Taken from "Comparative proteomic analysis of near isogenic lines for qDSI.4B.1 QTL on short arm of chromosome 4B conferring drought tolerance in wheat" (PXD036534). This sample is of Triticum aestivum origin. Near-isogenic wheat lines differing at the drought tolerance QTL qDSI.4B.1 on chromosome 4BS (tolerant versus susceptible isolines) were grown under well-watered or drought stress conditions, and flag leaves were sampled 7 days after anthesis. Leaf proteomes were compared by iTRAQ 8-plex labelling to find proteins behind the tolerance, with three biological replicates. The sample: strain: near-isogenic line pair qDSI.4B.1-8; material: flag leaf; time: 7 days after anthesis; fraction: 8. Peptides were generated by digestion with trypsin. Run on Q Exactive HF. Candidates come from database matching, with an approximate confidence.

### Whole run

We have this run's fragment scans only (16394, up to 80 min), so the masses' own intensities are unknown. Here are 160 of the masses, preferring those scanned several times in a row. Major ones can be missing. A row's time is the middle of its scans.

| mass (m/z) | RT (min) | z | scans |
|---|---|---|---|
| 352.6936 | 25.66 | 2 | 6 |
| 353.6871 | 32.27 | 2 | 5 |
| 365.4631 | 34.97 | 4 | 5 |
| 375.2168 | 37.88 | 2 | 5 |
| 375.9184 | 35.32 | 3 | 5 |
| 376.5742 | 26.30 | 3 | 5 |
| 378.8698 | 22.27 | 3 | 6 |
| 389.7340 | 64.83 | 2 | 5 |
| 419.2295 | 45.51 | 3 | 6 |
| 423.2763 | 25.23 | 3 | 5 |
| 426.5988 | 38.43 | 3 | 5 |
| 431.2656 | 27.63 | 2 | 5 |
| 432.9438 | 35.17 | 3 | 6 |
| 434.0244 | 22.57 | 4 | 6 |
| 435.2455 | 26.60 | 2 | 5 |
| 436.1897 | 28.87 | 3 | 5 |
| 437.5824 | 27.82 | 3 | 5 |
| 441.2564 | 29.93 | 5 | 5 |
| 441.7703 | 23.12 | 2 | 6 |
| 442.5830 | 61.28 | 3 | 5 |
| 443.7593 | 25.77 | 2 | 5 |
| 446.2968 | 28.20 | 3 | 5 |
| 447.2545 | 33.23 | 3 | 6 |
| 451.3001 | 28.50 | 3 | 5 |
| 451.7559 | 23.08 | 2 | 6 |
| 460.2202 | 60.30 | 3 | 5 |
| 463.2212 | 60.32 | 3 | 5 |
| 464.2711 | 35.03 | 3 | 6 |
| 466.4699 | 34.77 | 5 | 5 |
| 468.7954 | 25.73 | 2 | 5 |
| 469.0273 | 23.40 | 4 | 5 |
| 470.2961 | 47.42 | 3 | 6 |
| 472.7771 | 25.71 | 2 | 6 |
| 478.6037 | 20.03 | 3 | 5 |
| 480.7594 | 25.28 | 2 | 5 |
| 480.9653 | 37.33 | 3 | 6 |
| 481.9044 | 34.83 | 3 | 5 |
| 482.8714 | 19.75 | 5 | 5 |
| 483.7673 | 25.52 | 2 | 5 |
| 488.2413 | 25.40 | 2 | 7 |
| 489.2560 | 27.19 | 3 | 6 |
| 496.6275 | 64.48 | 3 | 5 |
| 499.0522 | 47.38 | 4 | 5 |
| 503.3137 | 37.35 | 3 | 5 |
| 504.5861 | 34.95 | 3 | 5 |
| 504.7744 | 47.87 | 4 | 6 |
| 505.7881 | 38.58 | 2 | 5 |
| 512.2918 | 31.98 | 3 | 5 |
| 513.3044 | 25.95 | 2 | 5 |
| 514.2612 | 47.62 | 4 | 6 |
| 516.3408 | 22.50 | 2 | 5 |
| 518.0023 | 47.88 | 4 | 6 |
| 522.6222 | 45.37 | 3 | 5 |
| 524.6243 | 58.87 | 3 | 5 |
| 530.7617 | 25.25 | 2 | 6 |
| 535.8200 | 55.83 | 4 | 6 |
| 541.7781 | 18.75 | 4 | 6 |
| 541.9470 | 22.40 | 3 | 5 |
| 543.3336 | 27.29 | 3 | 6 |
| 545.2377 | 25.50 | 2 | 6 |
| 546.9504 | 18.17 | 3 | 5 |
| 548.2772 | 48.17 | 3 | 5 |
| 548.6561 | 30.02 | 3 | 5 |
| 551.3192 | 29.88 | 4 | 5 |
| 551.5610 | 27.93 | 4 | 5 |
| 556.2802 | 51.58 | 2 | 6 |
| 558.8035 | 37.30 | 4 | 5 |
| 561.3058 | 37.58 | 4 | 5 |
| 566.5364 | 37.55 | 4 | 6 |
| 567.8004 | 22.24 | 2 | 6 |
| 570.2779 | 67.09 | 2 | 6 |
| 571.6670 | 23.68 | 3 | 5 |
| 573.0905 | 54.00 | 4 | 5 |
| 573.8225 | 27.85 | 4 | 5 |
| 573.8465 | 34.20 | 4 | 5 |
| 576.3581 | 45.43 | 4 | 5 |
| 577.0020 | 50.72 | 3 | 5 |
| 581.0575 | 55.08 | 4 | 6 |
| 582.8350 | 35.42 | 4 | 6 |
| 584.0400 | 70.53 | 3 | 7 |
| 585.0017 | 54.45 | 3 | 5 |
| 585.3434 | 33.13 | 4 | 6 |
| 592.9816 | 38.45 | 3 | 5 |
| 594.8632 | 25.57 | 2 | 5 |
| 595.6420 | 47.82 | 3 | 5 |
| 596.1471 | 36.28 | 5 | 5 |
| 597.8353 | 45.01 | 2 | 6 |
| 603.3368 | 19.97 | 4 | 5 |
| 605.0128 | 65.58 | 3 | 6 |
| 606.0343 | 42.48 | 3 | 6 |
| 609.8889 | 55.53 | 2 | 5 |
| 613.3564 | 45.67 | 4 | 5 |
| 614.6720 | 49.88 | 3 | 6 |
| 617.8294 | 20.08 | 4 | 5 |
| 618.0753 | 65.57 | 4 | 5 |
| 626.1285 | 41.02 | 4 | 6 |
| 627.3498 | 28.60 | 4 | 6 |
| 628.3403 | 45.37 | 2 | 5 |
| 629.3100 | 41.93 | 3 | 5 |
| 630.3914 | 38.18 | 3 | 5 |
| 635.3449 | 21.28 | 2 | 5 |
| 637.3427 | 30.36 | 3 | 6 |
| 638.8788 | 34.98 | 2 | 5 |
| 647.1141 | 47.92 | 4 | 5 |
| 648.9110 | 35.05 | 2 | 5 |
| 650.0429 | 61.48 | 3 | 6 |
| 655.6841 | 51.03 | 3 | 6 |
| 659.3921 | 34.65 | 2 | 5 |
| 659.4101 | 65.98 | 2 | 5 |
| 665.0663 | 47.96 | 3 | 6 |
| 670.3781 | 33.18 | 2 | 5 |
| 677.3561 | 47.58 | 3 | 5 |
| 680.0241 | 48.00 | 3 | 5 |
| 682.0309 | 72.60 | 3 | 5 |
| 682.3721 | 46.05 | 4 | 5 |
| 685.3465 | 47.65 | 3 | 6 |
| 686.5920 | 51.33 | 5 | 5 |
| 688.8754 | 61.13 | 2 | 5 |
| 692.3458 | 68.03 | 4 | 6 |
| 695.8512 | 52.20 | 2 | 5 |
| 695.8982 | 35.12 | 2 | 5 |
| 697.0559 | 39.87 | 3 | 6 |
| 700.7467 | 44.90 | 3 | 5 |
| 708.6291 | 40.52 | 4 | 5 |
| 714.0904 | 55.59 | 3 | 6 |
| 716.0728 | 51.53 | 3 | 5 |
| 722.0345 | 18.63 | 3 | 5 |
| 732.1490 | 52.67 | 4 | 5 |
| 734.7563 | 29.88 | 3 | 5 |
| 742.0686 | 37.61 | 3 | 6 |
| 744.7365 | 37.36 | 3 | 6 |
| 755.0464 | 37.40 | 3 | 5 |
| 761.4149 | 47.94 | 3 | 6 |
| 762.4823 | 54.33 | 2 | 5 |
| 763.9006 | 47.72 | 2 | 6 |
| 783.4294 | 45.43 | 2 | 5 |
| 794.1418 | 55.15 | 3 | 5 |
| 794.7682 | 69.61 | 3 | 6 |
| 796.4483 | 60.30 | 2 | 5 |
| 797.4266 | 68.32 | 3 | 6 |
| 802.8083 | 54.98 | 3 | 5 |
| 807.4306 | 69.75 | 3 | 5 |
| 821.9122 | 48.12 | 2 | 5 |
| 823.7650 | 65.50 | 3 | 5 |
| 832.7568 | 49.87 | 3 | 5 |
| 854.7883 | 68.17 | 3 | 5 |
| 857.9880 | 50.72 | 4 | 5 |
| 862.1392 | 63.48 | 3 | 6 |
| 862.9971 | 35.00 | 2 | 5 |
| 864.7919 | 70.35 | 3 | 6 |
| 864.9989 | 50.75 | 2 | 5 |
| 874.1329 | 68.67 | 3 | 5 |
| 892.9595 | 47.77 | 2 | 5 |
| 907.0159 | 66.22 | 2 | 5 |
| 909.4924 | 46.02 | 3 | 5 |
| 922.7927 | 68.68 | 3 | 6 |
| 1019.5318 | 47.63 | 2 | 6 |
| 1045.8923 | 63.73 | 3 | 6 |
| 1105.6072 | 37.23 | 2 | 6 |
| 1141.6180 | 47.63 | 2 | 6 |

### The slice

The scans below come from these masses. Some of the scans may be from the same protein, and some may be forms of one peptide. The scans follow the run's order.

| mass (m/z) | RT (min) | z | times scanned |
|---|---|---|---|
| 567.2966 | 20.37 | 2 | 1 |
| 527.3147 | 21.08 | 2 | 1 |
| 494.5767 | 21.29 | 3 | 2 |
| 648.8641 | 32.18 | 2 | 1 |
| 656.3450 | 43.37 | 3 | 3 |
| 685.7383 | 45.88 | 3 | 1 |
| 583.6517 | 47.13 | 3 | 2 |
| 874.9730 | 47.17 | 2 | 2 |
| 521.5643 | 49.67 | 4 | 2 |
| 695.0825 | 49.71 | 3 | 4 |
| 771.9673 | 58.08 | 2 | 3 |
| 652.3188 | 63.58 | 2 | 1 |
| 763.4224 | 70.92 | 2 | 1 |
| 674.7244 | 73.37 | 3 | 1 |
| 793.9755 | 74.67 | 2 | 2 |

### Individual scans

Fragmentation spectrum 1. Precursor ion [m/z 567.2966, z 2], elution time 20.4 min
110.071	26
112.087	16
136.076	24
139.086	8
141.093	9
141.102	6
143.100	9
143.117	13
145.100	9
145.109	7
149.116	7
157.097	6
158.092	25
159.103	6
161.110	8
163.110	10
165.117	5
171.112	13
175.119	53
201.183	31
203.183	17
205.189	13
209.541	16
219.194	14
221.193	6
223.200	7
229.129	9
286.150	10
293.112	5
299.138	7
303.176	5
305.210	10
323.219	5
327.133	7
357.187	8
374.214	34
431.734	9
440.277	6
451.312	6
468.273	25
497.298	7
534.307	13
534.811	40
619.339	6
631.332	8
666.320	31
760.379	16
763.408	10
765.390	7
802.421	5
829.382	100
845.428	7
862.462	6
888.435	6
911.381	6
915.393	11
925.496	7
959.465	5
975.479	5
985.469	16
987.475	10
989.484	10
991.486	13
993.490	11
Potential peptides:
1. (+304.21)-YYEAGAR (secure)
Marked peaks:
110.071	26	n/a
112.087	16	R-NH3 immonium
136.076	24	Y immonium
139.086	8	n/a
141.093	9	n/a
141.102	6	n/a
143.100	9	n/a
143.117	13	n/a
145.100	9	n/a
145.109	7	n/a
149.116	7	n/a
157.097	6	n/a
158.092	25	y1-NH3
159.103	6	n/a
161.110	8	n/a
163.110	10	n/a
165.117	5	n/a
171.112	13	n/a
175.119	53	y1
201.183	31	n/a
203.183	17	n/a
205.189	13	n/a
209.541	16	n/a
219.194	14	n/a
221.193	6	n/a
223.200	7	n/a
229.129	9	y2-NH3
286.150	10	y3-NH3
293.112	5	n/a
299.138	7	n/a
303.176	5	y3
305.210	10	cleaved tag
323.219	5	n/a
327.133	7	n/a
357.187	8	y4-NH3
374.214	34	y4
431.734	9	n/a
440.277	6	a1
451.312	6	n/a
468.273	25	b1
497.298	7	n/a
534.307	13	n/a
534.811	40	n/a
619.339	6	n/a
631.332	8	b2
666.320	31	y6
760.379	16	b3
763.408	10	n/a
765.390	7	n/a
802.421	5	n/a
829.382	100	n/a
845.428	7	n/a
862.462	6	n/a
888.435	6	b5
911.381	6	n/a
915.393	11	n/a
925.496	7	n/a
959.465	5	b6
975.479	5	n/a
985.469	16	n/a
987.475	10	n/a
989.484	10	n/a
991.486	13	n/a
993.490	11	n/a

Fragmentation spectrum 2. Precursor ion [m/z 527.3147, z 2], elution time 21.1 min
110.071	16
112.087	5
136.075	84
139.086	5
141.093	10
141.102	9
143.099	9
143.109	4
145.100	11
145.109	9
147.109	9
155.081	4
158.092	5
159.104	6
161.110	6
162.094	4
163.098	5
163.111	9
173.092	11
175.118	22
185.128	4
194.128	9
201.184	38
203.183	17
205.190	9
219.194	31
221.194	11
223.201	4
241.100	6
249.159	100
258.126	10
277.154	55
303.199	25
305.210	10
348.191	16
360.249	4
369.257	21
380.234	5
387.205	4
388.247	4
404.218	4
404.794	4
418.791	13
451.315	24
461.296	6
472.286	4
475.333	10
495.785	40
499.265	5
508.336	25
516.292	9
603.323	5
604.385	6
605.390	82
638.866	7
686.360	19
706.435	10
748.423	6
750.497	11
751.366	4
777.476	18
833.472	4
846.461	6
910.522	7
Potential peptides:
1. YIATPGK(+304.21) (secure)
Marked peaks:
110.071	16	n/a
112.087	5	n/a
136.075	84	Y immonium
139.086	5	n/a
141.093	10	n/a
141.102	9	n/a
143.099	9	n/a
143.109	4	n/a
145.100	11	n/a
145.109	9	n/a
147.109	9	n/a
155.081	4	int PG
158.092	5	n/a
159.104	6	n/a
161.110	6	n/a
162.094	4	n/a
163.098	5	n/a
163.111	9	n/a
173.092	11	int AT
175.118	22	n/a
185.128	4	int IA
194.128	9	n/a
201.184	38	n/a
203.183	17	n/a
205.190	9	n/a
219.194	31	n/a
221.194	11	n/a
223.201	4	n/a
241.100	6	n/a
249.159	100	a2
258.126	10	n/a
277.154	55	b2
303.199	25	n/a
305.210	10	cleaved tag
348.191	16	b3
360.249	4	n/a
369.257	21	n/a
380.234	5	y5-H2O++
387.205	4	n/a
388.247	4	n/a
404.218	4	n/a
404.794	4	n/a
418.791	13	n/a
451.315	24	y1
461.296	6	n/a
472.286	4	n/a
475.333	10	n/a
495.785	40	n/a
499.265	5	n/a
508.336	25	y2
516.292	9	n/a
603.323	5	n/a
604.385	6	n/a
605.390	82	y3
638.866	7	n/a
686.360	19	n/a
706.435	10	y4
748.423	6	n/a
750.497	11	n/a
751.366	4	n/a
777.476	18	y5
833.472	4	n/a
846.461	6	n/a
910.522	7	n/a

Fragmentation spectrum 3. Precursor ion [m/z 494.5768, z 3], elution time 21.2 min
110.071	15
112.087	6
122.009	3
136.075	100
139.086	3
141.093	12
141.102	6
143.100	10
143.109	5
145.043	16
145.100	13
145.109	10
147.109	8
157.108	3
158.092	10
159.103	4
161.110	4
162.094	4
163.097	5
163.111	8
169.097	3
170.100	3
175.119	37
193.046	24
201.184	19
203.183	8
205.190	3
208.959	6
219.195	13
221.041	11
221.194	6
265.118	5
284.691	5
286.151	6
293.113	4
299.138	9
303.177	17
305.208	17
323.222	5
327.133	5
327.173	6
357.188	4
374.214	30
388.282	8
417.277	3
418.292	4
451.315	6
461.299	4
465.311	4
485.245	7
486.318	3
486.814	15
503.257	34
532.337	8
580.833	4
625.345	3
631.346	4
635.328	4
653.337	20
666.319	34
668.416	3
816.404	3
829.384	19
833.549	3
Against scan 1, this peptide measures about 348.13 Da heavier. The peaks in common include scan 1's y1, y3, y4 and y6. Shifted by that mass: that scan's b1 to 816.40 (b4 here).
Potential peptides:
1. C(+45.99)AK(+304.21)YYEAGAR (secure)
Marked peaks:
110.071	15	n/a
112.087	6	R-NH3 immonium
122.009	3	a1
136.075	100	Y immonium
139.086	3	n/a
141.093	12	n/a
141.102	6	n/a
143.100	10	n/a
143.109	5	n/a
145.043	16	n/a
145.100	13	n/a
145.109	10	n/a
147.109	8	n/a
157.108	3	y1-H2O
158.092	10	y1-NH3
159.103	4	n/a
161.110	4	n/a
162.094	4	n/a
163.097	5	n/a
163.111	8	n/a
169.097	3	n/a
170.100	3	n/a
175.119	37	y1
193.046	24	a2
201.184	19	n/a
203.183	8	n/a
205.190	3	n/a
208.959	6	n/a
219.195	13	n/a
221.041	11	b2
221.194	6	n/a
265.118	5	int YE-CO
284.691	5	n/a
286.151	6	y3-NH3
293.113	4	int YE
299.138	9	int YY-CO
303.177	17	y3
305.208	17	n/a
323.222	5	n/a
327.133	5	int YY
327.173	6	b3++
357.188	4	y4-NH3
374.214	30	y4
388.282	8	n/a
417.277	3	n/a
418.292	4	n/a
451.315	6	n/a
461.299	4	n/a
465.311	4	n/a
485.245	7	y5-H2O
486.318	3	n/a
486.814	15	n/a
503.257	34	y5
532.337	8	n/a
580.833	4	n/a
625.345	3	a3
631.346	4	y8++
635.328	4	b3-H2O
653.337	20	b3
666.319	34	y6
668.416	3	n/a
816.404	3	b4
829.384	19	y7
833.549	3	n/a

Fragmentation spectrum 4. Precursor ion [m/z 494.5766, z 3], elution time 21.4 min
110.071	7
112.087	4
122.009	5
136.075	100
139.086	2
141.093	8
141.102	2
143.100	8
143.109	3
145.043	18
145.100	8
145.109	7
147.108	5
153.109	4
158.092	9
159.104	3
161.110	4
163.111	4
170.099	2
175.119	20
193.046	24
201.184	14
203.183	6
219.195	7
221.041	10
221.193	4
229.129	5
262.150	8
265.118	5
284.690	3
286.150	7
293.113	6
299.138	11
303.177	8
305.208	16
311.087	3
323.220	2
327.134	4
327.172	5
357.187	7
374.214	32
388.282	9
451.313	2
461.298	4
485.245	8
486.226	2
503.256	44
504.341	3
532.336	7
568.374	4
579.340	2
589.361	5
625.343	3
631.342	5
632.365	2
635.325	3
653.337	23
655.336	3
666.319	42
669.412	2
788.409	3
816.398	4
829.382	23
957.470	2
The same precursor as scan 3 and at about the same time. The peaks in common include that scan's b4, y1, y3, y4, y5, y6, y7 and y8++.
Potential peptides:
1. C(+45.99)AK(+304.21)YYEAGAR (secure)
Marked peaks:
110.071	7	n/a
112.087	4	R-NH3 immonium
122.009	5	a1
136.075	100	Y immonium
139.086	2	n/a
141.093	8	n/a
141.102	2	n/a
143.100	8	n/a
143.109	3	n/a
145.043	18	n/a
145.100	8	n/a
145.109	7	n/a
147.108	5	n/a
153.109	4	n/a
158.092	9	y1-NH3
159.104	3	n/a
161.110	4	n/a
163.111	4	n/a
170.099	2	n/a
175.119	20	y1
193.046	24	a2
201.184	14	n/a
203.183	6	n/a
219.195	7	n/a
221.041	10	b2
221.193	4	n/a
229.129	5	y2-NH3
262.150	8	n/a
265.118	5	int YE-CO
284.690	3	n/a
286.150	7	y3-NH3
293.113	6	int YE
299.138	11	int YY-CO
303.177	8	y3
305.208	16	n/a
311.087	3	n/a
323.220	2	n/a
327.134	4	int YY
327.172	5	b3++
357.187	7	y4-NH3
374.214	32	y4
388.282	9	n/a
451.313	2	n/a
461.298	4	n/a
485.245	8	y5-H2O
486.226	2	y5-NH3
503.256	44	y5
504.341	3	int AK(+304.21)
532.336	7	n/a
568.374	4	n/a
579.340	2	n/a
589.361	5	n/a
625.343	3	a3
631.342	5	y8++
632.365	2	n/a
635.325	3	b3-H2O
653.337	23	b3
655.336	3	n/a
666.319	42	y6
669.412	2	n/a
788.409	3	a4
816.398	4	b4
829.382	23	y7
957.470	2	n/a

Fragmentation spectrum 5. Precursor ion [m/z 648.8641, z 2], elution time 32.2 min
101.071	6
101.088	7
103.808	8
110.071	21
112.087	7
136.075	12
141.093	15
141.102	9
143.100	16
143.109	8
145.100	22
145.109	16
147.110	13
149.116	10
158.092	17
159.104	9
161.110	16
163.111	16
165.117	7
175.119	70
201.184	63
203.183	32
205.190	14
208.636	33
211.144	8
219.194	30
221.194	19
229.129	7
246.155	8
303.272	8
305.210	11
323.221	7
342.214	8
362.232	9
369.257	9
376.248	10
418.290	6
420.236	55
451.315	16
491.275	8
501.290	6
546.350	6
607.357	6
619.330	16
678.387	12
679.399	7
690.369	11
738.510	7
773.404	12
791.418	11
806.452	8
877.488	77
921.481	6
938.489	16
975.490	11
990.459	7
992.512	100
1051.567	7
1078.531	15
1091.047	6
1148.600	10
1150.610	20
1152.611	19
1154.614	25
Potential peptides:
1. (+304.21)-DAQATFLAR (secure)
Marked peaks:
101.071	6	Q immonium
101.088	7	n/a
103.808	8	n/a
110.071	21	n/a
112.087	7	R-NH3 immonium
136.075	12	n/a
141.093	15	n/a
141.102	9	n/a
143.100	16	n/a
143.109	8	n/a
145.100	22	n/a
145.109	16	n/a
147.110	13	n/a
149.116	10	n/a
158.092	17	y1-NH3
159.104	9	n/a
161.110	16	n/a
163.111	16	n/a
165.117	7	n/a
175.119	70	y1
201.184	63	n/a
203.183	32	n/a
205.190	14	n/a
208.636	33	n/a
211.144	8	n/a
219.194	30	n/a
221.194	19	n/a
229.129	7	y2-NH3
246.155	8	y2
303.272	8	n/a
305.210	11	cleaved tag
323.221	7	n/a
342.214	8	y3-NH3
362.232	9	n/a
369.257	9	n/a
376.248	10	n/a
418.290	6	n/a
420.236	55	b1
451.315	16	n/a
491.275	8	b2
501.290	6	n/a
546.350	6	n/a
607.357	6	y5
619.330	16	b3
678.387	12	y6
679.399	7	n/a
690.369	11	b4
738.510	7	n/a
773.404	12	b5-H2O
791.418	11	b5
806.452	8	y7
877.488	77	y8
921.481	6	n/a
938.489	16	b6
975.490	11	n/a
990.459	7	n/a
992.512	100	n/a
1051.567	7	b7
1078.531	15	n/a
1091.047	6	n/a
1148.600	10	n/a
1150.610	20	n/a
1152.611	19	n/a
1154.614	25	n/a

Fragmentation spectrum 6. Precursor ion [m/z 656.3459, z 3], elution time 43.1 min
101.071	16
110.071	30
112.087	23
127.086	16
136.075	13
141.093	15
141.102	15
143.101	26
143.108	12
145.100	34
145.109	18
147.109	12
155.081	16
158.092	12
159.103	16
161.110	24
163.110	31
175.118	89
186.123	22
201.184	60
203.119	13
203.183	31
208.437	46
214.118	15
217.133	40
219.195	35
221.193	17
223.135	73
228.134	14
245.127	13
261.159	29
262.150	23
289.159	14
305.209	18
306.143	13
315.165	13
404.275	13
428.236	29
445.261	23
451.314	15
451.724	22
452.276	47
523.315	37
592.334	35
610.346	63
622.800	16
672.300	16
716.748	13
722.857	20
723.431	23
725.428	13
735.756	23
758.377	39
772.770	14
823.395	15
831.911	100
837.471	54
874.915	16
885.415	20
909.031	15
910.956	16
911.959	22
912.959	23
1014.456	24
Potential peptides:
1. (+304.21)-FASINVENVEDNRR (secure)
Marked peaks:
101.071	16	n/a
110.071	30	n/a
112.087	23	R-NH3 immonium
127.086	16	n/a
136.075	13	n/a
141.093	15	n/a
141.102	15	n/a
143.101	26	n/a
143.108	12	n/a
145.100	34	n/a
145.109	18	n/a
147.109	12	n/a
155.081	16	n/a
158.092	12	y1-NH3
159.103	16	n/a
161.110	24	n/a
163.110	31	n/a
175.118	89	y1
186.123	22	n/a
201.184	60	n/a
203.119	13	n/a
203.183	31	n/a
208.437	46	n/a
214.118	15	n/a
217.133	40	n/a
219.195	35	n/a
221.193	17	n/a
223.135	73	y3++
228.134	14	n/a
245.127	13	n/a
261.159	29	n/a
262.150	23	n/a
289.159	14	n/a
305.209	18	cleaved tag
306.143	13	n/a
315.165	13	int SIN
404.275	13	n/a
428.236	29	y3-NH3
445.261	23	y3
451.314	15	n/a
451.724	22	y7++
452.276	47	b1
523.315	37	b2
592.334	35	b3-H2O
610.346	63	b3
622.800	16	y10++
672.300	16	y5-NH3
716.748	13	n/a
722.857	20	y12++
723.431	23	b4
725.428	13	n/a
735.756	23	n/a
758.377	39	y13++
772.770	14	n/a
823.395	15	n/a
831.911	100	n/a
837.471	54	b5
874.915	16	n/a
885.415	20	y7-NH3
909.031	15	n/a
910.956	16	n/a
911.959	22	n/a
912.959	23	n/a
1014.456	24	y8-NH3

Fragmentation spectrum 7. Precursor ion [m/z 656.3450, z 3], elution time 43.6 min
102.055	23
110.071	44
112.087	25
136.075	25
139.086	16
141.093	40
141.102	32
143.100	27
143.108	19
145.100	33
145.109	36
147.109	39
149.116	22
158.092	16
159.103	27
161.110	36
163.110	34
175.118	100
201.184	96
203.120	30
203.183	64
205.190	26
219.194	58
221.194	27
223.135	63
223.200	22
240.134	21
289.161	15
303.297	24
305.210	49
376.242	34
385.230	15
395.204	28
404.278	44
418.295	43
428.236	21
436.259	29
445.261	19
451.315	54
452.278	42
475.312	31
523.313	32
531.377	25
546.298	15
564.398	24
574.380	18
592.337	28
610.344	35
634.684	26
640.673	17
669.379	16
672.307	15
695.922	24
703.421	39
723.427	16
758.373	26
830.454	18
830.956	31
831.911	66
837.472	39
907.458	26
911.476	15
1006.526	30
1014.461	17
The same precursor as scan 6. Shared peaks include scan 6's b2, b3, b4, b5, y1, y3, y3++ and y13++.
Potential peptides:
1. (+304.21)-FASINVENVEDNRR (secure)
Marked peaks:
102.055	23	E immonium
110.071	44	n/a
112.087	25	R-NH3 immonium
136.075	25	n/a
139.086	16	n/a
141.093	40	n/a
141.102	32	n/a
143.100	27	n/a
143.108	19	n/a
145.100	33	n/a
145.109	36	n/a
147.109	39	n/a
149.116	22	n/a
158.092	16	y1-NH3
159.103	27	n/a
161.110	36	n/a
163.110	34	n/a
175.118	100	y1
201.184	96	n/a
203.120	30	n/a
203.183	64	n/a
205.190	26	n/a
219.194	58	n/a
221.194	27	n/a
223.135	63	y3++
223.200	22	n/a
240.134	21	n/a
289.161	15	n/a
303.297	24	n/a
305.210	49	cleaved tag
376.242	34	n/a
385.230	15	n/a
395.204	28	n/a
404.278	44	n/a
418.295	43	n/a
428.236	21	y3-NH3
436.259	29	n/a
445.261	19	y3
451.315	54	n/a
452.278	42	b1
475.312	31	n/a
523.313	32	b2
531.377	25	n/a
546.298	15	n/a
564.398	24	n/a
574.380	18	n/a
592.337	28	b3-H2O
610.344	35	b3
634.684	26	n/a
640.673	17	n/a
669.379	16	n/a
672.307	15	y5-NH3
695.922	24	n/a
703.421	39	n/a
723.427	16	b4
758.373	26	y13++
830.454	18	n/a
830.956	31	n/a
831.911	66	n/a
837.472	39	b5
907.458	26	n/a
911.476	15	n/a
1006.526	30	n/a
1014.461	17	y8-NH3

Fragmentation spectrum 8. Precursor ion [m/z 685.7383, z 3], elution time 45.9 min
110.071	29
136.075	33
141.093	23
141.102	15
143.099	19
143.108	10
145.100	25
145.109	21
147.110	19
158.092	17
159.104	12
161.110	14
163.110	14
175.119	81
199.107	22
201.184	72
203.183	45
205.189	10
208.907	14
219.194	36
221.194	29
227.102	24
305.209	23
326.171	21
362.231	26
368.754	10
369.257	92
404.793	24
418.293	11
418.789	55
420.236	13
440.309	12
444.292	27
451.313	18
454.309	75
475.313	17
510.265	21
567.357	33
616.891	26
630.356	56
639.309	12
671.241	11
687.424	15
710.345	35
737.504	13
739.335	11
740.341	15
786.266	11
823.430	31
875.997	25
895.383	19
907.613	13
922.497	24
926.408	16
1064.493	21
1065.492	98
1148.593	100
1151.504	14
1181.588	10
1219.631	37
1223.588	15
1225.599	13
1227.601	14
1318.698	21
Potential peptides:
1. (+304.21)-K(+304.21)VAPEVIAEYTAR (secure)
Marked peaks:
110.071	29	n/a
136.075	33	Y immonium
141.093	23	n/a
141.102	15	n/a
143.099	19	n/a
143.108	10	n/a
145.100	25	n/a
145.109	21	n/a
147.110	19	n/a
158.092	17	y1-NH3
159.104	12	n/a
161.110	14	n/a
163.110	14	n/a
175.119	81	y1
199.107	22	int PE-CO
201.184	72	n/a
203.183	45	n/a
205.189	10	n/a
208.907	14	n/a
219.194	36	n/a
221.194	29	n/a
227.102	24	int PE
305.209	23	n/a
326.171	21	int PEV
362.231	26	n/a
368.754	10	n/a
369.257	92	b1++
404.793	24	n/a
418.293	11	n/a
418.789	55	b2++
420.236	13	n/a
440.309	12	n/a
444.292	27	n/a
451.313	18	n/a
454.309	75	b3++
475.313	17	n/a
510.265	21	y4
567.357	33	b5++
616.891	26	b6++
630.356	56	n/a
639.309	12	y5
671.241	11	n/a
687.424	15	n/a
710.345	35	y6
737.504	13	b1
739.335	11	n/a
740.341	15	n/a
786.266	11	n/a
823.430	31	y7
875.997	25	n/a
895.383	19	n/a
907.613	13	b3
922.497	24	y8
926.408	16	n/a
1064.493	21	n/a
1065.492	98	n/a
1148.593	100	y10
1151.504	14	n/a
1181.588	10	n/a
1219.631	37	y11
1223.588	15	n/a
1225.599	13	n/a
1227.601	14	n/a
1318.698	21	y12

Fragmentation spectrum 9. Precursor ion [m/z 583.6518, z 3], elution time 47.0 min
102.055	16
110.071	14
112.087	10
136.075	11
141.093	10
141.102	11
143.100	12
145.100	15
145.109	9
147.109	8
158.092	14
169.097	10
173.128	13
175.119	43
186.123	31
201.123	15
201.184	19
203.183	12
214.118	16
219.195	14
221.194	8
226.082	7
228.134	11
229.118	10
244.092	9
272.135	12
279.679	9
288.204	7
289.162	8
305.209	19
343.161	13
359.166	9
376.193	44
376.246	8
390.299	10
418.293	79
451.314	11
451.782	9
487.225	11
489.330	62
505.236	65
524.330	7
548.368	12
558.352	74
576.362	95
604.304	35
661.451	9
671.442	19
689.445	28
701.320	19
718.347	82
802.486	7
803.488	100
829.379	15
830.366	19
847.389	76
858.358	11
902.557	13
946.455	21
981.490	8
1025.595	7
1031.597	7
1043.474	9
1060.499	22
Potential peptides:
1. (+304.21)-LASINVENVESNR (secure)
Marked peaks:
102.055	16	E immonium
110.071	14	n/a
112.087	10	R-NH3 immonium
136.075	11	n/a
141.093	10	n/a
141.102	11	n/a
143.100	12	n/a
145.100	15	n/a
145.109	9	n/a
147.109	8	n/a
158.092	14	y1-NH3
169.097	10	n/a
173.128	13	int SI-CO
175.119	43	y1
186.123	31	int NV-CO
201.123	15	int SI
201.184	19	n/a
203.183	12	n/a
214.118	16	int NV
219.195	14	n/a
221.194	8	n/a
226.082	7	int EN-H2O
228.134	11	int IN
229.118	10	int VE
244.092	9	int EN
272.135	12	y2-NH3
279.679	9	n/a
288.204	7	n/a
289.162	8	y2
305.209	19	cleaved tag
343.161	13	int NVE
359.166	9	y3-NH3
376.193	44	y3
376.246	8	n/a
390.299	10	a1
418.293	79	b1
451.314	11	n/a
451.782	9	n/a
487.225	11	y4-H2O
489.330	62	b2
505.236	65	y4
524.330	7	n/a
548.368	12	a3
558.352	74	b3-H2O
576.362	95	b3
604.304	35	y5
661.451	9	a4
671.442	19	b4-H2O
689.445	28	b4
701.320	19	y6-NH3
718.347	82	y6
802.486	7	n/a
803.488	100	b5
829.379	15	y7-H2O
830.366	19	y7-NH3
847.389	76	y7
858.358	11	n/a
902.557	13	b6
946.455	21	y8
981.490	8	n/a
1025.595	7	n/a
1031.597	7	b7
1043.474	9	y9-NH3
1060.499	22	y9

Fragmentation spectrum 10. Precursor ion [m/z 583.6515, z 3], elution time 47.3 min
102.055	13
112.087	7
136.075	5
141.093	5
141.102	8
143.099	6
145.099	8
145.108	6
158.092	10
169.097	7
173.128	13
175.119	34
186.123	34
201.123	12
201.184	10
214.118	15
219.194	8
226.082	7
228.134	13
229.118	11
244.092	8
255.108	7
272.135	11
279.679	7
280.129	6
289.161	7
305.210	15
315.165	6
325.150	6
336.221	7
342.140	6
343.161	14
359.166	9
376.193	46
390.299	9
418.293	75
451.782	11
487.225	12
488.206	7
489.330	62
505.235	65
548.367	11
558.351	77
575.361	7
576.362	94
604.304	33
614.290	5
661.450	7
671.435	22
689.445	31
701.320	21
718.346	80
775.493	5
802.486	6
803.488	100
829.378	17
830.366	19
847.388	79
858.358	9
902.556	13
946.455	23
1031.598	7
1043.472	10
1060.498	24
The same precursor as scan 9 and at about the same time. Recurring here: that scan's y2, y3, y4, y5, y6, y7, y8 and y9.
Potential peptides:
1. (+304.21)-LASINVENVESNR (secure)
Marked peaks:
102.055	13	E immonium
112.087	7	R-NH3 immonium
136.075	5	n/a
141.093	5	n/a
141.102	8	n/a
143.099	6	n/a
145.099	8	n/a
145.108	6	n/a
158.092	10	y1-NH3
169.097	7	n/a
173.128	13	int SI-CO
175.119	34	y1
186.123	34	int NV-CO
201.123	12	int SI
201.184	10	n/a
214.118	15	int NV
219.194	8	n/a
226.082	7	int EN-H2O
228.134	13	int IN
229.118	11	int VE
244.092	8	int EN
255.108	7	n/a
272.135	11	y2-NH3
279.679	7	n/a
280.129	6	n/a
289.161	7	y2
305.210	15	cleaved tag
315.165	6	int SIN
325.150	6	int NVE-H2O
336.221	7	n/a
342.140	6	n/a
343.161	14	int NVE
359.166	9	y3-NH3
376.193	46	y3
390.299	9	a1
418.293	75	b1
451.782	11	n/a
487.225	12	y4-H2O
488.206	7	y4-NH3
489.330	62	b2
505.235	65	y4
548.367	11	a3
558.351	77	b3-H2O
575.361	7	n/a
576.362	94	b3
604.304	33	y5
614.290	5	n/a
661.450	7	a4
671.435	22	b4-H2O
689.445	31	b4
701.320	21	y6-NH3
718.346	80	y6
775.493	5	a5
802.486	6	n/a
803.488	100	b5
829.378	17	y7-H2O
830.366	19	y7-NH3
847.388	79	y7
858.358	9	n/a
902.556	13	b6
946.455	23	y8
1031.598	7	b7
1043.472	10	y9-NH3
1060.498	24	y9

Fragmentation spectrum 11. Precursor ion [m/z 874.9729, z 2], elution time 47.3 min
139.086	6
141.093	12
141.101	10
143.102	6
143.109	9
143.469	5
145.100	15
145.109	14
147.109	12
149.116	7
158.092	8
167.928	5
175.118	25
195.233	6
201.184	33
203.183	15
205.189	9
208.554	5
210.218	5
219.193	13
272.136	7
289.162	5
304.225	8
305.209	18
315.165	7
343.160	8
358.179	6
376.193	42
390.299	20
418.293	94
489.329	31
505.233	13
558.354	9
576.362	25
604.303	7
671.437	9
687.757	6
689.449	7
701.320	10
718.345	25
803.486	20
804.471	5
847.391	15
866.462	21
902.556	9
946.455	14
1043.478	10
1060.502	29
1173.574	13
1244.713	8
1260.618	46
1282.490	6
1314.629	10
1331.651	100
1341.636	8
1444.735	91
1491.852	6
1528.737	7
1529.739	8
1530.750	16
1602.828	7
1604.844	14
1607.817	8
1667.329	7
The same neutral mass as scan 10, at another charge and at about the same time. Recurring here: scan 10's y2, y3, y4, y5, y6, y7, y8 and y9.
Potential peptides:
1. (+304.21)-LASINVENVESNR (secure)
Marked peaks:
139.086	6	n/a
141.093	12	n/a
141.101	10	n/a
143.102	6	n/a
143.109	9	n/a
143.469	5	n/a
145.100	15	n/a
145.109	14	n/a
147.109	12	n/a
149.116	7	n/a
158.092	8	y1-NH3
167.928	5	n/a
175.118	25	y1
195.233	6	n/a
201.184	33	n/a
203.183	15	n/a
205.189	9	n/a
208.554	5	n/a
210.218	5	n/a
219.193	13	n/a
272.136	7	y2-NH3
289.162	5	y2
304.225	8	n/a
305.209	18	cleaved tag
315.165	7	int SIN
343.160	8	int NVE
358.179	6	y3-H2O
376.193	42	y3
390.299	20	a1
418.293	94	b1
489.329	31	b2
505.233	13	y4
558.354	9	b3-H2O
576.362	25	b3
604.303	7	y5
671.437	9	b4-H2O
687.757	6	n/a
689.449	7	b4
701.320	10	y6-NH3
718.345	25	y6
803.486	20	b5
804.471	5	n/a
847.391	15	y7
866.462	21	parent-NH3++
902.556	9	b6
946.455	14	y8
1043.478	10	y9-NH3
1060.502	29	y9
1173.574	13	y10
1244.713	8	b9
1260.618	46	y11
1282.490	6	n/a
1314.629	10	y12-NH3
1331.651	100	y12
1341.636	8	n/a
1444.735	91	n/a
1491.852	6	n/a
1528.737	7	n/a
1529.739	8	n/a
1530.750	16	n/a
1602.828	7	n/a
1604.844	14	n/a
1607.817	8	n/a
1667.329	7	n/a

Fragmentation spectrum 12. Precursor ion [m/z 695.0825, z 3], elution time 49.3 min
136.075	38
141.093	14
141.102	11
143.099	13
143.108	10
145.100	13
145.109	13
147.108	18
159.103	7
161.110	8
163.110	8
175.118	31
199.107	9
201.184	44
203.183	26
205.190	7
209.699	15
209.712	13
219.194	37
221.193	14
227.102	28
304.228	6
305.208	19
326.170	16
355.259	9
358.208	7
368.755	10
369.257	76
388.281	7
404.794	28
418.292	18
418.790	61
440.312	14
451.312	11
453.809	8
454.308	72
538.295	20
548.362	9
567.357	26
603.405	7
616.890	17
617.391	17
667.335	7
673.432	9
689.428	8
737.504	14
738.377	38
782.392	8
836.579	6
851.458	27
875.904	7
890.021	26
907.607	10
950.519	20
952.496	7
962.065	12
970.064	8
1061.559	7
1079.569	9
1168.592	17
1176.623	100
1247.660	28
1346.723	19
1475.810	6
Potential peptides:
1. (+304.21)-K(+304.21)VAPEVIAEYTVR (secure)
Marked peaks:
136.075	38	Y immonium
141.093	14	n/a
141.102	11	n/a
143.099	13	n/a
143.108	10	n/a
145.100	13	n/a
145.109	13	n/a
147.108	18	n/a
159.103	7	n/a
161.110	8	n/a
163.110	8	n/a
175.118	31	y1
199.107	9	int PE-CO
201.184	44	n/a
203.183	26	n/a
205.190	7	n/a
209.699	15	n/a
209.712	13	n/a
219.194	37	n/a
221.193	14	n/a
227.102	28	int PE
304.228	6	n/a
305.208	19	cleaved tag
326.170	16	int PEV
355.259	9	n/a
358.208	7	y3-NH3
368.755	10	n/a
369.257	76	b1++
388.281	7	n/a
404.794	28	n/a
418.292	18	n/a
418.790	61	b2++
440.312	14	n/a
451.312	11	n/a
453.809	8	n/a
454.308	72	b3++
538.295	20	y4
548.362	9	n/a
567.357	26	b5++
603.405	7	n/a
616.890	17	b6++
617.391	17	b6++ M+1
667.335	7	y5
673.432	9	b7++
689.428	8	n/a
737.504	14	b1
738.377	38	y6
782.392	8	n/a
836.579	6	b2
851.458	27	y7
875.904	7	n/a
890.021	26	n/a
907.607	10	b3
950.519	20	y8
952.496	7	n/a
962.065	12	n/a
970.064	8	n/a
1061.559	7	y9-H2O
1079.569	9	y9
1168.592	17	n/a
1176.623	100	y10
1247.660	28	y11
1346.723	19	y12
1475.810	6	n/a

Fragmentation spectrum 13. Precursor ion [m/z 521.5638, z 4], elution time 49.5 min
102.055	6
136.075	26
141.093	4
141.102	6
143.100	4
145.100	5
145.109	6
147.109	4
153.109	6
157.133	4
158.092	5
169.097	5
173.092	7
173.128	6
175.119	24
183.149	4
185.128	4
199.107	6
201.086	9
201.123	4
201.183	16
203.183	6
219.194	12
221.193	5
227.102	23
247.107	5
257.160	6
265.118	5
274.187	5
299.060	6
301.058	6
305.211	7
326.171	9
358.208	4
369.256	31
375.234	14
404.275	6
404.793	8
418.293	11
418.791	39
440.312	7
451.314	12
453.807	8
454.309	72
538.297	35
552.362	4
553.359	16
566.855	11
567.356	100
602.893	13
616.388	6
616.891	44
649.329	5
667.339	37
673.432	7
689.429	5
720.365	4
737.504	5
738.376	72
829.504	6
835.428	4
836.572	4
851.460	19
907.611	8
Same neutral mass as scan 12, at another charge and at about the same time. Recurring here: that scan's b5++, b6++, b7++, y1, y4, y5, y6 and y7.
Potential peptides:
1. (+304.21)-K(+304.21)VAPEVIAEYTVR (secure)
Marked peaks:
102.055	6	E immonium
136.075	26	Y immonium
141.093	4	n/a
141.102	6	int AP-CO
143.100	4	n/a
145.100	5	n/a
145.109	6	n/a
147.109	4	n/a
153.109	6	n/a
157.133	4	int IA-CO
158.092	5	y1-NH3
169.097	5	int AP
173.092	7	int AE-CO
173.128	6	int TV-CO
175.119	24	y1
183.149	4	n/a
185.128	4	int IA
199.107	6	int PE-CO
201.086	9	int AE
201.123	4	int TV
201.183	16	n/a
203.183	6	n/a
219.194	12	n/a
221.193	5	n/a
227.102	23	int PE
247.107	5	int YT-H2O
257.160	6	y2-NH3
265.118	5	int YT
274.187	5	y2
299.060	6	n/a
301.058	6	n/a
305.211	7	cleaved tag
326.171	9	int PEV
358.208	4	y3-NH3
369.256	31	b1++
375.234	14	y3
404.275	6	n/a
404.793	8	n/a
418.293	11	n/a
418.791	39	b2++
440.312	7	n/a
451.314	12	n/a
453.807	8	n/a
454.309	72	b3++
538.297	35	y4
552.362	4	n/a
553.359	16	n/a
566.855	11	n/a
567.356	100	b5++
602.893	13	n/a
616.388	6	n/a
616.891	44	b6++
649.329	5	y5-H2O
667.339	37	y5
673.432	7	b7++
689.429	5	n/a
720.365	4	y6-H2O
737.504	5	b1
738.376	72	y6
829.504	6	n/a
835.428	4	n/a
836.572	4	b2
851.460	19	y7
907.611	8	b3

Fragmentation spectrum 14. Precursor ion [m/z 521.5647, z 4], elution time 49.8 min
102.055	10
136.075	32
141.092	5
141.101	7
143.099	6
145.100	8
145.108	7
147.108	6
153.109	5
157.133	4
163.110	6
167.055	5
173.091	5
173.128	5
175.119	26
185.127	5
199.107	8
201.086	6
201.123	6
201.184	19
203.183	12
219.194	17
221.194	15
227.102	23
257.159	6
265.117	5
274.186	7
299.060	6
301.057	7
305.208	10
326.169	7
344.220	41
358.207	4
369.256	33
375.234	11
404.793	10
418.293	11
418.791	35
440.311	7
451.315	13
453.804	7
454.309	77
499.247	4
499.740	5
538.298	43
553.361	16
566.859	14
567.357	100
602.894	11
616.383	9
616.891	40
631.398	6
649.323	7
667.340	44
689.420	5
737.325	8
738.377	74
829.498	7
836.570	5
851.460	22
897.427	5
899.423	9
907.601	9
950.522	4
Same precursor as scan 13 and at about the same time. Recurring here: scan 13's b6++, y1, y2, y3, y4, y5, y6 and y7.
Potential peptides:
1. (+304.21)-K(+304.21)VAPEVIAEYTVR (secure)
Marked peaks:
102.055	10	E immonium
136.075	32	Y immonium
141.092	5	n/a
141.101	7	n/a
143.099	6	n/a
145.100	8	n/a
145.108	7	n/a
147.108	6	n/a
153.109	5	n/a
157.133	4	int IA-CO
163.110	6	n/a
167.055	5	n/a
173.091	5	int AE-CO
173.128	5	int TV-CO
175.119	26	y1
185.127	5	int IA
199.107	8	int PE-CO
201.086	6	int AE
201.123	6	int TV
201.184	19	n/a
203.183	12	n/a
219.194	17	n/a
221.194	15	n/a
227.102	23	int PE
257.159	6	y2-NH3
265.117	5	int YT
274.186	7	y2
299.060	6	n/a
301.057	7	n/a
305.208	10	n/a
326.169	7	int PEV
344.220	41	n/a
358.207	4	y3-NH3
369.256	33	b1++
375.234	11	y3
404.793	10	n/a
418.293	11	n/a
418.791	35	b2++
440.311	7	n/a
451.315	13	n/a
453.804	7	n/a
454.309	77	b3++
499.247	4	n/a
499.740	5	n/a
538.298	43	y4
553.361	16	n/a
566.859	14	n/a
567.357	100	b5++
602.894	11	n/a
616.383	9	n/a
616.891	40	b6++
631.398	6	n/a
649.323	7	y5-H2O
667.340	44	y5
689.420	5	n/a
737.325	8	n/a
738.377	74	y6
829.498	7	n/a
836.570	5	b2
851.460	22	y7
897.427	5	n/a
899.423	9	n/a
907.601	9	b3
950.522	4	y8

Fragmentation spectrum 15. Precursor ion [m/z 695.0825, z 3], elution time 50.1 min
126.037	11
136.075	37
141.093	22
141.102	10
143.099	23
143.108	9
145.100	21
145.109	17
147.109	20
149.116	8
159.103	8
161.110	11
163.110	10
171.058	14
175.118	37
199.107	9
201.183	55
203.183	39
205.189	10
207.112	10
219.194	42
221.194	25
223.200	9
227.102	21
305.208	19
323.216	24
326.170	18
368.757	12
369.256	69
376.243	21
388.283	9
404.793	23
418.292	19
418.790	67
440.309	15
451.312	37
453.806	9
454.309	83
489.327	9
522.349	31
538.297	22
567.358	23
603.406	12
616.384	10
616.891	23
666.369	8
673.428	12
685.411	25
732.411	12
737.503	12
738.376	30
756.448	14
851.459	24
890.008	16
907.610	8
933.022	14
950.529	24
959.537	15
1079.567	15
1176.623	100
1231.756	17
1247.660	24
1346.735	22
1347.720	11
The same precursor as scan 12. Shared peaks include that scan's y4, y6, y7, y8, y9, y10, y11 and y12.
Potential peptides:
1. (+304.21)-K(+304.21)VAPEVIAEYTVR (secure)
Marked peaks:
126.037	11	n/a
136.075	37	Y immonium
141.093	22	n/a
141.102	10	n/a
143.099	23	n/a
143.108	9	n/a
145.100	21	n/a
145.109	17	n/a
147.109	20	n/a
149.116	8	n/a
159.103	8	n/a
161.110	11	n/a
163.110	10	n/a
171.058	14	n/a
175.118	37	y1
199.107	9	int PE-CO
201.183	55	n/a
203.183	39	n/a
205.189	10	n/a
207.112	10	n/a
219.194	42	n/a
221.194	25	n/a
223.200	9	n/a
227.102	21	int PE
305.208	19	n/a
323.216	24	n/a
326.170	18	int PEV
368.757	12	n/a
369.256	69	b1++
376.243	21	n/a
388.283	9	n/a
404.793	23	n/a
418.292	19	n/a
418.790	67	b2++
440.309	15	n/a
451.312	37	n/a
453.806	9	n/a
454.309	83	b3++
489.327	9	n/a
522.349	31	n/a
538.297	22	y4
567.358	23	b5++
603.406	12	n/a
616.384	10	n/a
616.891	23	b6++
666.369	8	n/a
673.428	12	b7++
685.411	25	n/a
732.411	12	n/a
737.503	12	b1
738.376	30	y6
756.448	14	n/a
851.459	24	y7
890.008	16	n/a
907.610	8	b3
933.022	14	n/a
950.529	24	y8
959.537	15	n/a
1079.567	15	y9
1176.623	100	y10
1231.756	17	n/a
1247.660	24	y11
1346.735	22	y12
1347.720	11	n/a

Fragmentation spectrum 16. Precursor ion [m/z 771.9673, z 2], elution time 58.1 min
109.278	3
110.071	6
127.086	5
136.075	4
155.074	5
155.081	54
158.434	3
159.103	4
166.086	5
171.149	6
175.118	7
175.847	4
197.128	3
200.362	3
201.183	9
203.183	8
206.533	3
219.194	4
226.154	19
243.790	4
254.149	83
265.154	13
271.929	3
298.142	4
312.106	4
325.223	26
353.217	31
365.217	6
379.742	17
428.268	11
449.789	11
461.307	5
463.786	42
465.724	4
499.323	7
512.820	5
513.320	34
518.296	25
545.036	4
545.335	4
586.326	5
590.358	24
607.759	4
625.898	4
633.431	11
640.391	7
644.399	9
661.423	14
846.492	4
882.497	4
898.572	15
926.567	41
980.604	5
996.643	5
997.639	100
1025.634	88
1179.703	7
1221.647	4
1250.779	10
Potential peptides:
1. (+304.21)-RTVPPAVPGVVF (secure)
Marked peaks:
109.278	3	n/a
110.071	6	n/a
127.086	5	n/a
136.075	4	n/a
155.074	5	n/a
155.081	54	n/a
158.434	3	n/a
159.103	4	n/a
166.086	5	y1
171.149	6	n/a
175.118	7	n/a
175.847	4	n/a
197.128	3	n/a
200.362	3	n/a
201.183	9	n/a
203.183	8	n/a
206.533	3	n/a
219.194	4	n/a
226.154	19	n/a
243.790	4	n/a
254.149	83	int VPG
265.154	13	y2
271.929	3	n/a
298.142	4	n/a
312.106	4	n/a
325.223	26	n/a
353.217	31	int VPGV
365.217	6	int VPPA
379.742	17	n/a
428.268	11	n/a
449.789	11	n/a
461.307	5	b1
463.786	42	b6++
465.724	4	n/a
499.323	7	n/a
512.820	5	n/a
513.320	34	b7++
518.296	25	y5
545.036	4	n/a
545.335	4	b2-NH3
586.326	5	n/a
590.358	24	b9++
607.759	4	n/a
625.898	4	n/a
633.431	11	a3
640.391	7	n/a
644.399	9	b3-NH3
661.423	14	b3
846.492	4	n/a
882.497	4	y9
898.572	15	a6
926.567	41	b6
980.604	5	n/a
996.643	5	n/a
997.639	100	a7
1025.634	88	b7
1179.703	7	b9
1221.647	4	n/a
1250.779	10	n/a

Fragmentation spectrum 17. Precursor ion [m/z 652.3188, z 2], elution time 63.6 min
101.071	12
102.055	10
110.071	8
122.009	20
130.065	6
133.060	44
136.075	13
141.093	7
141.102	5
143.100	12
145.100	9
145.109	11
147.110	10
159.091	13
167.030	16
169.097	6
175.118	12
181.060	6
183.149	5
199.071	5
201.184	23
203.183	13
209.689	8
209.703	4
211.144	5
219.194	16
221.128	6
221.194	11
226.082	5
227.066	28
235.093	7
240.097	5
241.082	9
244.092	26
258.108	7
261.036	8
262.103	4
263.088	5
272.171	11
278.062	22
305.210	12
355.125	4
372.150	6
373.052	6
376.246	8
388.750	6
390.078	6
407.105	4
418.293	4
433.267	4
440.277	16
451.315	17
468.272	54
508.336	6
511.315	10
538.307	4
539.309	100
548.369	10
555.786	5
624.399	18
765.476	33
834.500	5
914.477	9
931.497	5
Potential peptides:
1. (+304.21)-YALIC(+45.99)QEN (favoured)
2. (+304.21)-YAIIC(+45.99)QEN (outside chance)
Marked peaks (best match):
101.071	12	Q immonium
102.055	10	E immonium
110.071	8	n/a
122.009	20	n/a
130.065	6	n/a
133.060	44	y1
136.075	13	Y immonium
141.093	7	n/a
141.102	5	n/a
143.100	12	n/a
145.100	9	n/a
145.109	11	n/a
147.110	10	n/a
159.091	13	n/a
167.030	16	n/a
169.097	6	n/a
175.118	12	n/a
181.060	6	n/a
183.149	5	n/a
199.071	5	n/a
201.184	23	n/a
203.183	13	n/a
209.689	8	n/a
209.703	4	n/a
211.144	5	n/a
219.194	16	n/a
221.128	6	n/a
221.194	11	n/a
226.082	5	n/a
227.066	28	n/a
235.093	7	int IC(+45.99)-CO
240.097	5	int QE-H2O
241.082	9	n/a
244.092	26	y2-H2O
258.108	7	int QE
261.036	8	n/a
262.103	4	y2
263.088	5	int IC(+45.99)
272.171	11	n/a
278.062	22	int C(+45.99)Q
305.210	12	cleaved tag
355.125	4	n/a
372.150	6	y3-H2O
373.052	6	n/a
376.246	8	n/a
388.750	6	n/a
390.078	6	n/a
407.105	4	int C(+45.99)QE
418.293	4	n/a
433.267	4	n/a
440.277	16	a1
451.315	17	n/a
468.272	54	b1
508.336	6	n/a
511.315	10	a2
538.307	4	n/a
539.309	100	b2
548.369	10	n/a
555.786	5	n/a
624.399	18	a3
765.476	33	b4
834.500	5	n/a
914.477	9	b5
931.497	5	n/a

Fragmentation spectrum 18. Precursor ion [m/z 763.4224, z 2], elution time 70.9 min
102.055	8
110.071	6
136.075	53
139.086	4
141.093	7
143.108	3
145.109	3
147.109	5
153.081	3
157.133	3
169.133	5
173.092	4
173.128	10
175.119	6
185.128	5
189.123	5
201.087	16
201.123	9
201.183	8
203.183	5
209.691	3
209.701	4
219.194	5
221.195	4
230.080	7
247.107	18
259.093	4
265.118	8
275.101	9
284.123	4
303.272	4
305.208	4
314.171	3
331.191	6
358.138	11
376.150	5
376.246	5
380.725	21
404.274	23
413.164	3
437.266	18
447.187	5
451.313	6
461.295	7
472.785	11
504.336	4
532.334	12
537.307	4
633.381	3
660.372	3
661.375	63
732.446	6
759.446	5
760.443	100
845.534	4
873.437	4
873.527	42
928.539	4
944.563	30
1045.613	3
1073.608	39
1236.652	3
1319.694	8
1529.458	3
Potential peptides:
1. (+304.21)-VGAEVIAEYTVA (secure)
Marked peaks:
102.055	8	E immonium
110.071	6	n/a
136.075	53	Y immonium
139.086	4	n/a
141.093	7	n/a
143.108	3	n/a
145.109	3	n/a
147.109	5	n/a
153.081	3	n/a
157.133	3	int IA-CO
169.133	5	n/a
173.092	4	int AE-CO
173.128	10	int TV-CO
175.119	6	n/a
185.128	5	int IA
189.123	5	y2
201.087	16	int AE
201.123	9	int TV
201.183	8	n/a
203.183	5	n/a
209.691	3	n/a
209.701	4	n/a
219.194	5	n/a
221.195	4	n/a
230.080	7	n/a
247.107	18	int YT-H2O
259.093	4	n/a
265.118	8	int YT
275.101	9	n/a
284.123	4	n/a
303.272	4	n/a
305.208	4	cleaved tag
314.171	3	n/a
331.191	6	n/a
358.138	11	n/a
376.150	5	n/a
376.246	5	n/a
380.725	21	n/a
404.274	23	b1
413.164	3	n/a
437.266	18	n/a
447.187	5	n/a
451.313	6	n/a
461.295	7	b2
472.785	11	n/a
504.336	4	a3
532.334	12	b3
537.307	4	n/a
633.381	3	a4
660.372	3	n/a
661.375	63	b4
732.446	6	a5
759.446	5	n/a
760.443	100	b5
845.534	4	a6
873.437	4	n/a
873.527	42	b6
928.539	4	n/a
944.563	30	b7
1045.613	3	a8
1073.608	39	b8
1236.652	3	n/a
1319.694	8	b10-H2O
1529.458	3	n/a

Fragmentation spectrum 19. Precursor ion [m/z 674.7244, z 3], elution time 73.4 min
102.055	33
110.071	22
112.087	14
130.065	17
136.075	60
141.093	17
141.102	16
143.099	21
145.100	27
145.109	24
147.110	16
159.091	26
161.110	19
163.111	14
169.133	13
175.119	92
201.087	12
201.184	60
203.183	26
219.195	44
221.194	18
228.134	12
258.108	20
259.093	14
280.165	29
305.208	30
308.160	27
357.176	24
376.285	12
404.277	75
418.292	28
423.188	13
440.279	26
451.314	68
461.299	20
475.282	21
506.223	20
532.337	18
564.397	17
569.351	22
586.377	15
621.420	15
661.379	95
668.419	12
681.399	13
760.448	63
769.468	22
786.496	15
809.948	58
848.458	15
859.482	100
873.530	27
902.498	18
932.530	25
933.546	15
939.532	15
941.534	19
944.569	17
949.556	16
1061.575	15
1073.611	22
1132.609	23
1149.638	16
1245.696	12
Relative to scan 18, the neutral mass is about 496.32 Da heavier. The peaks in common include that scan's b1, b2, b3, b4, b5, b6, b7 and b8.
Potential peptides:
1. (+304.21)-VGAEVIAEYTVAALRR (secure)
Marked peaks:
102.055	33	E immonium
110.071	22	n/a
112.087	14	R-NH3 immonium
130.065	17	n/a
136.075	60	Y immonium
141.093	17	n/a
141.102	16	n/a
143.099	21	n/a
145.100	27	n/a
145.109	24	n/a
147.110	16	n/a
159.091	26	n/a
161.110	19	n/a
163.111	14	n/a
169.133	13	n/a
175.119	92	y1
201.087	12	int AE
201.184	60	n/a
203.183	26	n/a
219.195	44	n/a
221.194	18	n/a
228.134	12	n/a
258.108	20	int GAE
259.093	14	n/a
280.165	29	n/a
305.208	30	n/a
308.160	27	n/a
357.176	24	int GAEV
376.285	12	a1
404.277	75	b1
418.292	28	n/a
423.188	13	n/a
440.279	26	n/a
451.314	68	n/a
461.299	20	b2
475.282	21	y8++
506.223	20	n/a
532.337	18	b3
564.397	17	n/a
569.351	22	y5-NH3
586.377	15	y5
621.420	15	n/a
661.379	95	b4
668.419	12	y6-NH3
681.399	13	y12++
760.448	63	b5
769.468	22	y7-NH3
786.496	15	y7
809.948	58	y15++
848.458	15	n/a
859.482	100	n/a
873.530	27	b6
902.498	18	n/a
932.530	25	y8-NH3
933.546	15	n/a
939.532	15	n/a
941.534	19	n/a
944.569	17	b7
949.556	16	y8
1061.575	15	y9-NH3
1073.611	22	b8
1132.609	23	y10-NH3
1149.638	16	y10
1245.696	12	y11-NH3

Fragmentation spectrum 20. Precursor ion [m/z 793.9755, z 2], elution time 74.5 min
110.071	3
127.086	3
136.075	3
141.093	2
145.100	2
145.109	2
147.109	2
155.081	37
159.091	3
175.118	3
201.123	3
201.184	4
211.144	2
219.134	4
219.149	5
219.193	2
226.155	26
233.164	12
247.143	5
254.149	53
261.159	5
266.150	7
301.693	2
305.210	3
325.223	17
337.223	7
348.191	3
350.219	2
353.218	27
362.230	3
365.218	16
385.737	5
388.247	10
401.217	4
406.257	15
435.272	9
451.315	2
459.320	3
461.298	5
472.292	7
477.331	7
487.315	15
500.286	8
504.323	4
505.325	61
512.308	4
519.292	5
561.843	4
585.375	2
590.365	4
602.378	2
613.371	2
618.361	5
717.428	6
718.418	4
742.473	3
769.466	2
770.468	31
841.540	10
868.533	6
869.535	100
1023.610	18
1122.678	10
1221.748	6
Potential peptides:
1. (+304.21)-TVPPAVPGVVFLS (secure)
Marked peaks:
110.071	3	n/a
127.086	3	int PG-CO
136.075	3	n/a
141.093	2	n/a
145.100	2	n/a
145.109	2	n/a
147.109	2	n/a
155.081	37	int PG
159.091	3	n/a
175.118	3	n/a
201.123	3	y2-H2O
201.184	4	n/a
211.144	2	n/a
219.134	4	y2
219.149	5	int VF-CO
219.193	2	n/a
226.155	26	n/a
233.164	12	int FL-CO
247.143	5	int VF
254.149	53	int VPG
261.159	5	int FL
266.150	7	int PPA
301.693	2	n/a
305.210	3	cleaved tag
325.223	17	n/a
337.223	7	n/a
348.191	3	y3-H2O
350.219	2	n/a
353.218	27	int VPGV
362.230	3	n/a
365.218	16	int VPPA
385.737	5	n/a
388.247	10	n/a
401.217	4	n/a
406.257	15	b1
435.272	9	n/a
451.315	2	n/a
459.320	3	n/a
461.298	5	n/a
472.292	7	n/a
477.331	7	a2
487.315	15	b2-H2O
500.286	8	int PGVVF
504.323	4	n/a
505.325	61	b2
512.308	4	n/a
519.292	5	int PPAVPG
561.843	4	n/a
585.375	2	n/a
590.365	4	n/a
602.378	2	b3
613.371	2	int PGVVFL
618.361	5	n/a
717.428	6	n/a
718.418	4	y7
742.473	3	a5
769.466	2	n/a
770.468	31	b5
841.540	10	a6
868.533	6	n/a
869.535	100	b6
1023.610	18	b8
1122.678	10	b9
1221.748	6	b10

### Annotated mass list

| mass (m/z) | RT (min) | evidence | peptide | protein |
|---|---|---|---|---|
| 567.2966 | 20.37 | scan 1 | (+304.21)-YYEAGAR | Fructose-bisphosphate aldolase (A0A3B6SGH3) |
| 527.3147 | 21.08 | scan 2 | YIATPGK(+304.21) | Fructose-bisphosphate aldolase (A0A3B6SGH3) |
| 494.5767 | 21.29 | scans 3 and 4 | C(+45.99)AK(+304.21)YYEAGAR | Fructose-bisphosphate aldolase (A0A3B6SGH3) |
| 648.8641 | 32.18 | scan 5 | (+304.21)-DAQATFLAR | Fructose-bisphosphate aldolase (A0A3B6SGH3) |
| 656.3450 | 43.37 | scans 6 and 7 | (+304.21)-FASINVENVEDNRR | a variant or close relative of Fructose-bisphosphate aldolase (A0A3B6SGH3) |
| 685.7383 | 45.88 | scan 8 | (+304.21)-K(+304.21)VAPEVIAEYTAR | a variant or close relative of Fructose-bisphosphate aldolase (A0A3B6SGH3) |
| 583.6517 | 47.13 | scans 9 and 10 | (+304.21)-LASINVENVESNR | Fructose-bisphosphate aldolase (A0A3B6SGH3) |
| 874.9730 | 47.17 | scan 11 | (+304.21)-LASINVENVESNR | Fructose-bisphosphate aldolase (A0A3B6SGH3) |
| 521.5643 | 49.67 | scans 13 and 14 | (+304.21)-K(+304.21)VAPEVIAEYTVR | a variant or close relative of Fructose-bisphosphate aldolase (A0A3B6SGH3) |
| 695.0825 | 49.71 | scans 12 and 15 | (+304.21)-K(+304.21)VAPEVIAEYTVR | a variant or close relative of Fructose-bisphosphate aldolase (A0A3B6SGH3) |
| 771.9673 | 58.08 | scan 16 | (+304.21)-RTVPPAVPGVVF | Fructose-bisphosphate aldolase (A0A3B6SGH3) |
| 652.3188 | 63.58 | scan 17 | (+304.21)-YALIC(+45.99)QEN (I or L uncertain) | Fructose-bisphosphate aldolase (A0A3B6SGH3) |
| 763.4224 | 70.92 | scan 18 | (+304.21)-VGAEVIAEYTVA | Fructose-bisphosphate aldolase (A0A3B6SGH3) |
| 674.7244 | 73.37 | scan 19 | (+304.21)-VGAEVIAEYTVAALRR | Fructose-bisphosphate aldolase (A0A3B6SGH3) |
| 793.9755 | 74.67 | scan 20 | (+304.21)-TVPPAVPGVVFLS | Fructose-bisphosphate aldolase (A0A3B6SGH3) |

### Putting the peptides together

- Scans 1, 2, 3, 4, 5, 6, 7, 8, 9, 10, 11, 12, 13, 14, 15, 16, 17, 18, 19 and 20: 13 peptides of Fructose-bisphosphate aldolase (LOC123157039, A0A3B6SGH3) or of its close relatives.